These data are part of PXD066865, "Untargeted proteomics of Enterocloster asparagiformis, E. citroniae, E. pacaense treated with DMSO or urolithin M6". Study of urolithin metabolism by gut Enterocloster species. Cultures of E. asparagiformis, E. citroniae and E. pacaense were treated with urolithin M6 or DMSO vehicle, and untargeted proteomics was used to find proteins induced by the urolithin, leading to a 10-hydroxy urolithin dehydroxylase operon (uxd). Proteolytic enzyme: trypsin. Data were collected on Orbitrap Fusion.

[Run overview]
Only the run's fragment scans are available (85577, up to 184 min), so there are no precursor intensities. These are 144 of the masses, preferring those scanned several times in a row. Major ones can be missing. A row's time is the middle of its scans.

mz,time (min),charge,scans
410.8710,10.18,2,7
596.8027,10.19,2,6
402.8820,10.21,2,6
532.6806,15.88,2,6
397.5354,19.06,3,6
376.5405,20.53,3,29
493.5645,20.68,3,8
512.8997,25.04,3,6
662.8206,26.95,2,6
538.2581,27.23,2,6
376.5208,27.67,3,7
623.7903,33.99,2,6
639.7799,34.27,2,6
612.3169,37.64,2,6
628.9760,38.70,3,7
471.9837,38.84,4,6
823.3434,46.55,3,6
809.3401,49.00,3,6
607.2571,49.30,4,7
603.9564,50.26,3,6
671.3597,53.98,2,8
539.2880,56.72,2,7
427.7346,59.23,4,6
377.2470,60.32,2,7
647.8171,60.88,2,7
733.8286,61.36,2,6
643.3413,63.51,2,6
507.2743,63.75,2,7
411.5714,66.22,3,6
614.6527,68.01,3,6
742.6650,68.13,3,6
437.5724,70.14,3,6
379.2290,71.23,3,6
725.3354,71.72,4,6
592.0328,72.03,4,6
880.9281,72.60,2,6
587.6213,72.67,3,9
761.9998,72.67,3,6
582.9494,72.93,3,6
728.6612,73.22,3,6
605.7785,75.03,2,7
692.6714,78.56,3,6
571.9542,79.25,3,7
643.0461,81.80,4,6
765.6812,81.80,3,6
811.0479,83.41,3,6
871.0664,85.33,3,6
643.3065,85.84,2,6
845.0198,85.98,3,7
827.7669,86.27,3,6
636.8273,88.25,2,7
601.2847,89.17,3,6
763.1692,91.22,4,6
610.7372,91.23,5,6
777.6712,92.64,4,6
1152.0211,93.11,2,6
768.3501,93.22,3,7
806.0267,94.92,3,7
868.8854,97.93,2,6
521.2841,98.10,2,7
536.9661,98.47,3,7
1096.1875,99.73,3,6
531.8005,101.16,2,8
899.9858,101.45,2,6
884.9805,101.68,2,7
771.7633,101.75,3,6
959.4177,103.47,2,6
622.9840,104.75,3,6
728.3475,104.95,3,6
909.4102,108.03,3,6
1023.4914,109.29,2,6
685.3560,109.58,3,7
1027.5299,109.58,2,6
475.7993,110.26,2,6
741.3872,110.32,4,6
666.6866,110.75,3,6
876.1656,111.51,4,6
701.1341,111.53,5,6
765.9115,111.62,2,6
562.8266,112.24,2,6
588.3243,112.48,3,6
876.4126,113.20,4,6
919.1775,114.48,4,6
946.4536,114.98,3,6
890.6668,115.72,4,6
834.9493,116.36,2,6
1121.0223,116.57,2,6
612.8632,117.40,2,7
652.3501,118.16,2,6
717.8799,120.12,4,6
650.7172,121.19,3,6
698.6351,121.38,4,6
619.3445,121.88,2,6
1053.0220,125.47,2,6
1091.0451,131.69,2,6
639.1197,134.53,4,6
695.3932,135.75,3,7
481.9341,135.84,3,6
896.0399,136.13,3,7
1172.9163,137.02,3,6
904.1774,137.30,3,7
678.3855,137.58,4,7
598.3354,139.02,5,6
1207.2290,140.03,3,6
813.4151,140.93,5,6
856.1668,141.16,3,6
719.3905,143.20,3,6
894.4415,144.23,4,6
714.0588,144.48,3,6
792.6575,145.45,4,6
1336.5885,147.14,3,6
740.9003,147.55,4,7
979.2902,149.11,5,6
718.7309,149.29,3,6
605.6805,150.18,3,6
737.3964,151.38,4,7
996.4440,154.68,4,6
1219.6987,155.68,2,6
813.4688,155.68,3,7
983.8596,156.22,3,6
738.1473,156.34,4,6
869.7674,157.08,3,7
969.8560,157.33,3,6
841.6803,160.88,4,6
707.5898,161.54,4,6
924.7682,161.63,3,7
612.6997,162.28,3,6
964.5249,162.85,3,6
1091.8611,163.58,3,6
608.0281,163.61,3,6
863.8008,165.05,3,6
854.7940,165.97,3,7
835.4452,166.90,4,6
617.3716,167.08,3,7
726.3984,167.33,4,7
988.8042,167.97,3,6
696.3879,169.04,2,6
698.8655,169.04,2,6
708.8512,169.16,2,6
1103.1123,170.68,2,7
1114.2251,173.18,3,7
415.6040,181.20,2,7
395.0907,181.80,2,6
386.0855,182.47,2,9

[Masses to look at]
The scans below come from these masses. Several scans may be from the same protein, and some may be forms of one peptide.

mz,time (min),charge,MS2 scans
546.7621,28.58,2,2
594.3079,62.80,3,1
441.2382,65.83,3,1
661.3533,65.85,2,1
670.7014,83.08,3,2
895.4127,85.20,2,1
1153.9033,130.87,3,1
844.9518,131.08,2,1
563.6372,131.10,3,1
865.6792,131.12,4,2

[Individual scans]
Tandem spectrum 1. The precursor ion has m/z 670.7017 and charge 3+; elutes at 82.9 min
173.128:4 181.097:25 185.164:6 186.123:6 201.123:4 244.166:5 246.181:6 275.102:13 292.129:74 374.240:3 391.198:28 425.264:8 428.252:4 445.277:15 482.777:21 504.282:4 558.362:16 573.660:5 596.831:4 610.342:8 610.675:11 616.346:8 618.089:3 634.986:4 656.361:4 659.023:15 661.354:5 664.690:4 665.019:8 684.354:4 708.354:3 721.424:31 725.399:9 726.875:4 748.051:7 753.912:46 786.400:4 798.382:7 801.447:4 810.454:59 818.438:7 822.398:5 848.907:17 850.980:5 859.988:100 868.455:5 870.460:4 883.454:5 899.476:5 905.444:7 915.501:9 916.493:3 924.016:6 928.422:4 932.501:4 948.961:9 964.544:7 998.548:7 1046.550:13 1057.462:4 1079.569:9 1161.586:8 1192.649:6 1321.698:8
Sequences that fit:
  YQVIGKEIDDKYIAQVK (prob. 99%)
From: Phosphoglucomutase (ABID13_002388, A0A3E2VC02, Enterocloster citroniae)
Peaks accounted for:
m/z 186.123: int(GK)
m/z 246.181: y2
m/z 275.102: b2-NH3
m/z 292.129: b2
m/z 374.240: y3
m/z 391.198: b3
m/z 425.264: y7++
m/z 428.252: y4-NH3
m/z 445.277: y4
m/z 482.777: y8++
m/z 504.282: b4
m/z 558.362: y5
m/z 573.660: y15+++
m/z 596.831: y10++
m/z 616.346: y16+++
m/z 661.354: y11++
m/z 721.424: y6
m/z 725.399: y12++
m/z 726.875: b12++
m/z 753.912: y13++
m/z 801.447: y14-H2O++
m/z 810.454: y14++
m/z 818.438: b7
m/z 850.980: y15-H2O++
m/z 859.988: y15++
m/z 915.501: y16-NH3++
m/z 924.016: y16++
m/z 932.501: b16++
m/z 964.544: y8
m/z 1046.550: b9
m/z 1079.569: y9
m/z 1161.586: b10
m/z 1192.649: y10
m/z 1321.698: y11

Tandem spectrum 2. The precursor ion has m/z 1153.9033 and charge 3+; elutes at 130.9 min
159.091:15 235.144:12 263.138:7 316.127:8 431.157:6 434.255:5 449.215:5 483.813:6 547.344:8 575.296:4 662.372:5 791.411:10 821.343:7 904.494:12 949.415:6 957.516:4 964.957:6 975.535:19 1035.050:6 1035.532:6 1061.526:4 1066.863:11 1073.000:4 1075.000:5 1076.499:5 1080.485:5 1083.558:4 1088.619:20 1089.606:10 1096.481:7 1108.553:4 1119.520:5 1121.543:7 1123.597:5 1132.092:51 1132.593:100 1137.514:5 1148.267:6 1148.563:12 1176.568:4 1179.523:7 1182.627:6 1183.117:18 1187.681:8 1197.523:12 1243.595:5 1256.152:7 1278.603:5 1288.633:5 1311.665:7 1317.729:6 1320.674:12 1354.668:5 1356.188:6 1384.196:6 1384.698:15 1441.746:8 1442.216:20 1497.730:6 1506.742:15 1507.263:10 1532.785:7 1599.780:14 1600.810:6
Sequences that fit:
  VYWEDGAQFTPPHDKGVTDEVLAIEDLSTVK (prob. 99%)
From: Phosphoglucomutase (ABID13_002388, A0A3E2VC02, Enterocloster citroniae)
Peaks accounted for:
m/z 159.091: immonium W
m/z 235.144: a2
m/z 263.138: b2
m/z 316.127: int(WE)
m/z 431.157: int(WED)
m/z 434.255: y4
m/z 449.215: b3
m/z 547.344: y5
m/z 575.296: int(PPHDK)
m/z 662.372: y6
m/z 791.411: y7
m/z 821.343: b7
m/z 904.494: y8
m/z 949.415: b8
m/z 957.516: y9-H2O
m/z 975.535: y9
m/z 1035.050: y19++
m/z 1083.558: y20++
m/z 1088.619: y10
m/z 1096.481: b9
m/z 1123.597: y21-NH3++
m/z 1132.092: y21++
m/z 1132.593: y21++ 13C
m/z 1179.523: b10-H2O
m/z 1182.627: y22++
m/z 1187.681: y11
m/z 1197.523: b10
m/z 1256.152: y23++
m/z 1278.603: b23++
m/z 1311.665: y24-NH3++
m/z 1384.196: y26++
m/z 1384.698: y26++ 13C
m/z 1441.746: y27++
m/z 1497.730: y28-NH3++
m/z 1532.785: y14

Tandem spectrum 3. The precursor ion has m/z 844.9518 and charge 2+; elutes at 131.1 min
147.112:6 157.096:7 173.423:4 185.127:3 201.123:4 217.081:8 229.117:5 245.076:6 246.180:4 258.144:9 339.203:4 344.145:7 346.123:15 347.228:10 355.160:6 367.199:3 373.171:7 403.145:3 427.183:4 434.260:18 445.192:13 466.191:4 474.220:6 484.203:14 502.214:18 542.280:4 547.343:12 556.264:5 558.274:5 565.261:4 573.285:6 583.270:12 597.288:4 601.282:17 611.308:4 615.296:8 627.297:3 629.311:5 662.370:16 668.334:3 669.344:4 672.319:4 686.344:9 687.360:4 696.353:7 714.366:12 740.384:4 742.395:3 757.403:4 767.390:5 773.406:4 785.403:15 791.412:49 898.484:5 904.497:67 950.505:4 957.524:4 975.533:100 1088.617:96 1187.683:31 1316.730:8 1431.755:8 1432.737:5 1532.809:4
Compared with scan 2, the neutral mass is about 1770.80 Da lighter. Recurring here: scan 2's y5, y6, y7, y8, y9, y10, y11 and y14.
Sequences that fit:
  GVTDEVLAIEDLSTVK (prob. 99%)
From: Phosphoglucomutase (ABID13_002388, A0A3E2VC02, Enterocloster citroniae)
Peaks accounted for:
m/z 147.112: y1
m/z 157.096: b2
m/z 185.127: int(LA)
m/z 201.123: int(VT)
m/z 217.081: int(TD)
m/z 229.117: int(EV)
m/z 245.076: int(DE)
m/z 246.180: y2
m/z 258.144: b3
m/z 344.145: int(DEV)
m/z 346.123: int(TDE)
m/z 347.228: y3
m/z 355.160: b4-H2O
m/z 373.171: b4
m/z 434.260: y4
m/z 445.192: int(VTDE)
m/z 474.220: a5
m/z 484.203: b5-H2O
m/z 502.214: b5
m/z 547.343: y5
m/z 573.285: a6
m/z 583.270: b6-H2O
m/z 601.282: b6
m/z 662.370: y6
m/z 696.353: b7-H2O
m/z 714.366: b7
m/z 757.403: a8
m/z 767.390: b8-H2O
m/z 773.406: y7-H2O
m/z 785.403: b8
m/z 791.412: y7
m/z 898.484: b9
m/z 904.497: y8
m/z 957.524: y9-H2O
m/z 975.533: y9
m/z 1088.617: y10
m/z 1187.683: y11
m/z 1316.730: y12
m/z 1431.755: y13
m/z 1532.809: y14

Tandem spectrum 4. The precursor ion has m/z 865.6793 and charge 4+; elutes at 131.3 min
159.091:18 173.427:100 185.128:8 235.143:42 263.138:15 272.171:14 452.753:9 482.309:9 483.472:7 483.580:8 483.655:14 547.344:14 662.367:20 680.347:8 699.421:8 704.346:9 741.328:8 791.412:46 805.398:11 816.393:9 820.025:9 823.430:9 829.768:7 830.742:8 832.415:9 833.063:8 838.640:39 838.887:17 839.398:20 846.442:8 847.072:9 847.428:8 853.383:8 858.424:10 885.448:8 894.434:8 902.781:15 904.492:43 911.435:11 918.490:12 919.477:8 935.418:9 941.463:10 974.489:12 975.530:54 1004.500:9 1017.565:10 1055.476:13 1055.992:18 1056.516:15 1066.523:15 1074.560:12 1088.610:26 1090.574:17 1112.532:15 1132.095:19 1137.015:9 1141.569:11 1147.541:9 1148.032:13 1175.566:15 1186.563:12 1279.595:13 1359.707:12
The same neutral mass as scan 2, at another charge and at about the same time. Recurring here: that scan's b2, y5, y6, y7, y8, y9, y10 and y21++.
Sequences that fit:
  VYWEDGAQFTPPHDKGVTDEVLAIEDLSTVK (prob. 90%)
From: Phosphoglucomutase (ABID13_002388, A0A3E2VC02, Enterocloster citroniae)
Peaks accounted for:
m/z 159.091: immonium W
m/z 235.143: a2
m/z 263.138: b2
m/z 452.753: y8++
m/z 547.344: y5
m/z 662.367: y6
m/z 791.412: y7
m/z 904.492: y8
m/z 975.530: y9
m/z 1004.500: y28+++
m/z 1066.523: y29+++
m/z 1074.560: y20-H2O++
m/z 1088.610: y10
m/z 1132.095: y21++
m/z 1137.015: b20++
m/z 1186.563: b21++

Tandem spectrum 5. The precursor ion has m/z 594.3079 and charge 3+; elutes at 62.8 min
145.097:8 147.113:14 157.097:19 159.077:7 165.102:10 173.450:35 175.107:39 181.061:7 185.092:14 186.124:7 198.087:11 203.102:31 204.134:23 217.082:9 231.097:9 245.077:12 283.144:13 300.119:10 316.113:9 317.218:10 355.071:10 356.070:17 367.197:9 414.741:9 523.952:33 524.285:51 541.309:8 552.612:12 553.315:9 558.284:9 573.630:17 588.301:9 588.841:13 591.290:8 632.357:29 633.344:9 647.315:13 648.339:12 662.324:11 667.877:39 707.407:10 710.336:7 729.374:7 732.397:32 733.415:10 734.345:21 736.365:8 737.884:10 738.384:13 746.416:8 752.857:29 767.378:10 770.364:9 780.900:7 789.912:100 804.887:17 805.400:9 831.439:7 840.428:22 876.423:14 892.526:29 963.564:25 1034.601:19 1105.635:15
Sequences that fit:
  TTDEASAAAAGKYQVIGK (prob. 99%)
From: Phosphoglucomutase (ABID13_002388, A0A3E2VC02, Enterocloster citroniae)
Peaks accounted for:
m/z 147.113: y1
m/z 159.077: int(AS)
m/z 175.107: a2
m/z 185.092: b2-H2O
m/z 186.124: y2-H2O
m/z 203.102: b2
m/z 204.134: y2
m/z 217.082: int(TD)
m/z 245.077: int(DE)
m/z 300.119: b3-H2O
m/z 316.113: int(DEA)
m/z 317.218: y3
m/z 588.301: prec-H2O+++
m/z 588.841: y12++
m/z 632.357: y13++
m/z 667.877: y14++
m/z 707.407: y6
m/z 732.397: y15++
m/z 780.900: y16-H2O++
m/z 789.912: y16++
m/z 840.428: y17++
m/z 892.526: y8
m/z 963.564: y9
m/z 1034.601: y10
m/z 1105.635: y11

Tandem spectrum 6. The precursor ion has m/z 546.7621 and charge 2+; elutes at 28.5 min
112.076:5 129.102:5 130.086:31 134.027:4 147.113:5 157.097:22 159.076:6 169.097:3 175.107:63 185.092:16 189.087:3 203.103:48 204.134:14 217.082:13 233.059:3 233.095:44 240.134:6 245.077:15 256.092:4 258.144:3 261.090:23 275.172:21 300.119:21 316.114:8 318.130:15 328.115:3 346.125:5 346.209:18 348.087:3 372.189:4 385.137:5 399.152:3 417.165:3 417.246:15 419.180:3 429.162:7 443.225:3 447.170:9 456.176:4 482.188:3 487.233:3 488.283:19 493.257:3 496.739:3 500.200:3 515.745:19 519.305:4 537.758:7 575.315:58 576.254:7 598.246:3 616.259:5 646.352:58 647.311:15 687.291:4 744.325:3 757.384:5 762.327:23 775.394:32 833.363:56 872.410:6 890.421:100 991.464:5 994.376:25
Relative to scan 5, the neutral mass is about 688.39 Da lighter. Recurring here: scan 5's b2, y1 and y2. Shifted by that mass: that scan's y9 to 275.172 (y3 here), y10 to 346.209 (y4 here), y11 to 417.246 (y5 here).
Sequences that fit:
  TTDEASAAAAGK (prob. 99%)
From: Phosphoglucomutase (ABID13_002388, A0A3E2VC02, Enterocloster citroniae)
Peaks accounted for:
m/z 129.102: y1-H2O
m/z 130.086: y1-NH3
m/z 147.113: y1
m/z 159.076: int(AS)
m/z 175.107: a2
m/z 185.092: b2-H2O
m/z 189.087: int(TD-CO)
m/z 203.103: b2
m/z 204.134: y2
m/z 217.082: int(TD)
m/z 245.077: int(DE)
m/z 258.144: y3-NH3
m/z 275.172: y3
m/z 300.119: b3-H2O
m/z 316.114: int(DEA)
m/z 318.130: b3
m/z 328.115: int(TDE-H2O)
m/z 346.125: int(TDE)
m/z 346.209: y4
m/z 417.246: y5
m/z 419.180: a4
m/z 429.162: b4-H2O
m/z 447.170: b4
m/z 487.233: y11-H2O++
m/z 488.283: y6
m/z 500.200: b5-H2O
m/z 537.758: prec-H2O++
m/z 575.315: y7
m/z 646.352: y8
m/z 757.384: y9-H2O
m/z 775.394: y9
m/z 872.410: y10-H2O
m/z 890.421: y10
m/z 991.464: y11

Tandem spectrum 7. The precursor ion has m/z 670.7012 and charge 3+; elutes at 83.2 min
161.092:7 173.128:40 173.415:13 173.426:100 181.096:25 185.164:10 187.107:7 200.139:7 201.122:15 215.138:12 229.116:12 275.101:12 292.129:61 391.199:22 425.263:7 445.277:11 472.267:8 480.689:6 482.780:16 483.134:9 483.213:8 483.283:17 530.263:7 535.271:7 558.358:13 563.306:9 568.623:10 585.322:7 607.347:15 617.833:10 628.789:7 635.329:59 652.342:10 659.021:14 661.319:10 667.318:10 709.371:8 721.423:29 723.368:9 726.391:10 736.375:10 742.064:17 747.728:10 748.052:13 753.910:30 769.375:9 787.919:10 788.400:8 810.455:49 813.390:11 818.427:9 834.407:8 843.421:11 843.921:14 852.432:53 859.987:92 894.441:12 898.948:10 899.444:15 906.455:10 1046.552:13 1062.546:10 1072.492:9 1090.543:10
Same precursor as scan 1 and at about the same time. The peaks in common include that scan's y4, y5, y6, y7++, y8++, y13++, y14++ and y15++.
Sequences that fit:
  YQVIGKEIDDKYIAQVK (prob. 99%)
From: Phosphoglucomutase (ABID13_002388, A0A3E2VC02, Enterocloster citroniae)
Peaks accounted for:
m/z 275.101: b2-NH3
m/z 292.129: b2
m/z 391.199: b3
m/z 425.263: y7++
m/z 445.277: y4
m/z 482.780: y8++
m/z 483.283: y8++ 13C
m/z 558.358: y5
m/z 652.342: y11-H2O++
m/z 721.423: y6
m/z 753.910: y13++
m/z 810.455: y14++
m/z 859.987: y15++
m/z 1046.552: b9
m/z 1062.546: y9-NH3

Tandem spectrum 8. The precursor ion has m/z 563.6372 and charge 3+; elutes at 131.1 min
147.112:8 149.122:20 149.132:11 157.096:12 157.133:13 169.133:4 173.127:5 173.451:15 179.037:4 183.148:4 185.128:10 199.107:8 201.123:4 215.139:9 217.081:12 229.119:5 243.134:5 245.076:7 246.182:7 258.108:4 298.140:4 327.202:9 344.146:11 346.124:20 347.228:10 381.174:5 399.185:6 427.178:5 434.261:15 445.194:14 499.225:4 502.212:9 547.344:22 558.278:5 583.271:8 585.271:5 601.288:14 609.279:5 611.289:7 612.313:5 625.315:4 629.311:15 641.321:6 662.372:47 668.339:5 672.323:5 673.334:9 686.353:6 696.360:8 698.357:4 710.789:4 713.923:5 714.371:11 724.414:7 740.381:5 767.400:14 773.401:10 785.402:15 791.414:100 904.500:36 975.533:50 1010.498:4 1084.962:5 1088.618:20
The same neutral mass as scan 3, in a different charge state and at about the same time. Shared peaks include scan 3's y3, y4, y5, y6, y7, y8, y9 and y10.
Sequences that fit:
  GVTDEVLAIEDLSTVK (prob. 99%)
From: Phosphoglucomutase (ABID13_002388, A0A3E2VC02, Enterocloster citroniae)
Peaks accounted for:
m/z 147.112: y1
m/z 157.096: b2
m/z 157.133: int(LA-CO)
m/z 173.127: int(VT-CO)
m/z 185.128: int(LA)
m/z 201.123: int(VT)
m/z 215.139: int(IE-CO)
m/z 217.081: int(TD)
m/z 229.119: int(EV)
m/z 243.134: int(IE)
m/z 245.076: int(DE)
m/z 246.182: y2
m/z 344.146: int(DEV)
m/z 346.124: int(TDE)
m/z 347.228: y3
m/z 434.261: y4
m/z 445.194: int(VTDE)
m/z 502.212: b5
m/z 547.344: y5
m/z 583.271: b6-H2O
m/z 601.288: b6
m/z 662.372: y6
m/z 696.360: b7-H2O
m/z 714.371: b7
m/z 767.400: b8-H2O
m/z 773.401: y7-H2O
m/z 785.402: b8
m/z 791.414: y7
m/z 904.500: y8
m/z 975.533: y9
m/z 1088.618: y10

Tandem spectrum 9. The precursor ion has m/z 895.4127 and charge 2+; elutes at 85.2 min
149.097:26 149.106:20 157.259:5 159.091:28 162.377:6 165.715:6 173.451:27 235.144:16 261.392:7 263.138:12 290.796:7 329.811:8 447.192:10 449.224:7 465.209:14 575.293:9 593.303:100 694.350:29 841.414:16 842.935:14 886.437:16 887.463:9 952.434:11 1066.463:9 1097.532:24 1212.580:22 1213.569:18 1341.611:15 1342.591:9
Sequences that fit:
  VYWEDGAQFTPPHDK (prob. 99%)
From: Phosphoglucomutase (ABID13_002388, A0A3E2VC02, Enterocloster citroniae)
Peaks accounted for:
m/z 159.091: immonium W
m/z 235.144: a2
m/z 263.138: b2
m/z 449.224: b3
m/z 575.293: y5-H2O
m/z 593.303: y5
m/z 694.350: y6
m/z 841.414: y7
m/z 952.434: y8-NH3
m/z 1097.532: y10
m/z 1212.580: y11
m/z 1341.611: y12

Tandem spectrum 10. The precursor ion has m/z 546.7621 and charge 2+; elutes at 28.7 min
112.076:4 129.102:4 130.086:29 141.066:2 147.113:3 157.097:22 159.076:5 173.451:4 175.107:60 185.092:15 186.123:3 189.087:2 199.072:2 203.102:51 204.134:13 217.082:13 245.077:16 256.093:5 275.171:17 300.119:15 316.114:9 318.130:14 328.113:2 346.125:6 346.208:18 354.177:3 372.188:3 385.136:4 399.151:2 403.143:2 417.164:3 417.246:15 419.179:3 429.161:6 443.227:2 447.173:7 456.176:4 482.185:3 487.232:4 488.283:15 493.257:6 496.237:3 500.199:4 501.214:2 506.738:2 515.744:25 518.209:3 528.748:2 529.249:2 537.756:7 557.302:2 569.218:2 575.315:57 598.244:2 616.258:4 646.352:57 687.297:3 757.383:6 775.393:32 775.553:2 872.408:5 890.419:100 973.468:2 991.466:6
Same precursor as scan 6 and at about the same time. Recurring here: that scan's y4, y5, y6, y7, y8, y9, y10 and y11.
Sequences that fit:
  TTDEASAAAAGK (prob. 99%)
From: Phosphoglucomutase (ABID13_002388, A0A3E2VC02, Enterocloster citroniae)
Peaks accounted for:
m/z 129.102: y1-H2O
m/z 130.086: y1-NH3
m/z 141.066: int(AS-H2O)
m/z 147.113: y1
m/z 159.076: int(AS)
m/z 175.107: a2
m/z 185.092: b2-H2O
m/z 186.123: y2-H2O
m/z 189.087: int(TD-CO)
m/z 199.072: int(TD-H2O)
m/z 203.102: b2
m/z 204.134: y2
m/z 217.082: int(TD)
m/z 245.077: int(DE)
m/z 275.171: y3
m/z 300.119: b3-H2O
m/z 316.114: int(DEA)
m/z 318.130: b3
m/z 328.113: int(TDE-H2O)
m/z 346.125: int(TDE)
m/z 346.208: y4
m/z 403.143: int(DEAS)
m/z 417.164: int(TDEA)
m/z 417.246: y5
m/z 419.179: a4
m/z 429.161: b4-H2O
m/z 447.173: b4
m/z 487.232: y11-H2O++
m/z 488.283: y6
m/z 496.237: y11++
m/z 500.199: b5-H2O
m/z 518.209: b5
m/z 537.756: prec-H2O++
m/z 557.302: y7-H2O
m/z 575.315: y7
m/z 646.352: y8
m/z 757.383: y9-H2O
m/z 775.393: y9
m/z 872.408: y10-H2O
m/z 890.419: y10
m/z 991.466: y11

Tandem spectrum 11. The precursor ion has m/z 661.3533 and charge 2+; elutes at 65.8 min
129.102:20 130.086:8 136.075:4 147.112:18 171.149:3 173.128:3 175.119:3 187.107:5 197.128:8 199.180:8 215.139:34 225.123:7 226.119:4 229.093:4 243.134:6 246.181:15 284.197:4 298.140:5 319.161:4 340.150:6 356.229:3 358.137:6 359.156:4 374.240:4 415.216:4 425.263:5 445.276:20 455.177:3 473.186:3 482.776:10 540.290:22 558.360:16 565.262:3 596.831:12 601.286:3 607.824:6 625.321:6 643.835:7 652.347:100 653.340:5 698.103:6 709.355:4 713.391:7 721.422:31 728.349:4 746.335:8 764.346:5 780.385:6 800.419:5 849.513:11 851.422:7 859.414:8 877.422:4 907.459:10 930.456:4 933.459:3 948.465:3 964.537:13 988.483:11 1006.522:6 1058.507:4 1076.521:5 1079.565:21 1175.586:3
Relative to scan 7, the neutral mass is about 688.39 Da lighter. The peaks in common include that scan's y4, y5, y6, y7++ and y8++.
Sequences that fit:
  EIDDKYIAQVK (prob. 99%)
From: Phosphoglucomutase (ABID13_002388, A0A3E2VC02, Enterocloster citroniae)
Peaks accounted for:
m/z 129.102: y1-H2O
m/z 130.086: y1-NH3
m/z 136.075: immonium Y
m/z 147.112: y1
m/z 215.139: a2
m/z 225.123: b2-H2O
m/z 243.134: b2
m/z 246.181: y2
m/z 340.150: b3-H2O
m/z 356.229: y3-H2O
m/z 359.156: int(DDK)
m/z 374.240: y3
m/z 425.263: y7++
m/z 445.276: y4
m/z 455.177: b4-H2O
m/z 473.186: b4
m/z 482.776: y8++
m/z 540.290: y9++
m/z 558.360: y5
m/z 596.831: y10++
m/z 601.286: b5
m/z 652.347: prec-H2O++
m/z 721.422: y6
m/z 746.335: b6-H2O
m/z 764.346: b6
m/z 849.513: y7
m/z 859.414: b7-H2O
m/z 877.422: b7
m/z 930.456: b8-H2O
m/z 948.465: b8
m/z 964.537: y8
m/z 1058.507: b9-H2O
m/z 1076.521: b9
m/z 1079.565: y9
m/z 1175.586: b10

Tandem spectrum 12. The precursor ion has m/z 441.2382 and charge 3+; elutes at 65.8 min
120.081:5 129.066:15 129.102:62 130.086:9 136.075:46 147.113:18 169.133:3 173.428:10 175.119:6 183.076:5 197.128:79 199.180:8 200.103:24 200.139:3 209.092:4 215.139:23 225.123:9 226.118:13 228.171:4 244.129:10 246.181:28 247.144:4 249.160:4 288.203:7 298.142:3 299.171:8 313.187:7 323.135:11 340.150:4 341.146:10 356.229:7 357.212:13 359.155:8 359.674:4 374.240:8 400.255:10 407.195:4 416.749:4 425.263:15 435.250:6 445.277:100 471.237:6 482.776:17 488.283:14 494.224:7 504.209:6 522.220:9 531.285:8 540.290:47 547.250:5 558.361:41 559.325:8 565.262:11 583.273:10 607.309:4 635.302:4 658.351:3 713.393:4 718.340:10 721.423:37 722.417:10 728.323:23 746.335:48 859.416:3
The same neutral mass as scan 11, in a different charge state and at about the same time. The peaks in common include that scan's y2, y3, y4, y5, y6, y7++, y8++ and y9++.
Sequences that fit:
  EIDDKYIAQVK (prob. 99%)
From: Phosphoglucomutase (ABID13_002388, A0A3E2VC02, Enterocloster citroniae)
Peaks accounted for:
m/z 129.102: y1-H2O
m/z 130.086: y1-NH3
m/z 136.075: immonium Y
m/z 147.113: y1
m/z 200.103: int(AQ)
m/z 215.139: a2
m/z 225.123: b2-H2O
m/z 228.171: y2-H2O
m/z 244.129: int(DK)
m/z 246.181: y2
m/z 299.171: int(AQV)
m/z 313.187: int(IAQ)
m/z 340.150: b3-H2O
m/z 356.229: y3-H2O
m/z 357.212: y3-NH3
m/z 359.155: int(DDK)
m/z 374.240: y3
m/z 407.195: int(DKY)
m/z 416.749: y7-NH3++
m/z 425.263: y7++
m/z 445.277: y4
m/z 482.776: y8++
m/z 522.220: int(DDKY)
m/z 531.285: y9-H2O++
m/z 540.290: y9++
m/z 558.361: y5
m/z 583.273: b5-H2O
m/z 721.423: y6
m/z 746.335: b6-H2O
m/z 859.416: b7-H2O

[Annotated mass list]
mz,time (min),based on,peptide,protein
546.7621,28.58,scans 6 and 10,TTDEASAAAAGK,Phosphoglucomutase (A0A3E2VC02)
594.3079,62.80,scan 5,TTDEASAAAAGKYQVIGK,Phosphoglucomutase (A0A3E2VC02)
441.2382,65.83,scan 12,EIDDKYIAQVK,Phosphoglucomutase (A0A3E2VC02)
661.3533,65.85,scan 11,EIDDKYIAQVK,Phosphoglucomutase (A0A3E2VC02)
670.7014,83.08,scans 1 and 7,YQVIGKEIDDKYIAQVK,Phosphoglucomutase (A0A3E2VC02)
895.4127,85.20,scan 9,VYWEDGAQFTPPHDK,Phosphoglucomutase (A0A3E2VC02)
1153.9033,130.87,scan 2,VYWEDGAQFTPPHDKGVTDEVLAIEDLSTVK,Phosphoglucomutase (A0A3E2VC02)
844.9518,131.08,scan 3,GVTDEVLAIEDLSTVK,Phosphoglucomutase (A0A3E2VC02)
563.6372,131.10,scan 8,GVTDEVLAIEDLSTVK,Phosphoglucomutase (A0A3E2VC02)
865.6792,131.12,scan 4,VYWEDGAQFTPPHDKGVTDEVLAIEDLSTVK,Phosphoglucomutase (A0A3E2VC02)

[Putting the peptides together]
- Scans 1, 2, 3, 4, 5, 6, 7, 8, 9, 10, 11 and 12: 7 peptides of Phosphoglucomutase (ABID13_002388, A0A3E2VC02, Enterocloster citroniae). These scans cover residues 156-215 of its 578 residues.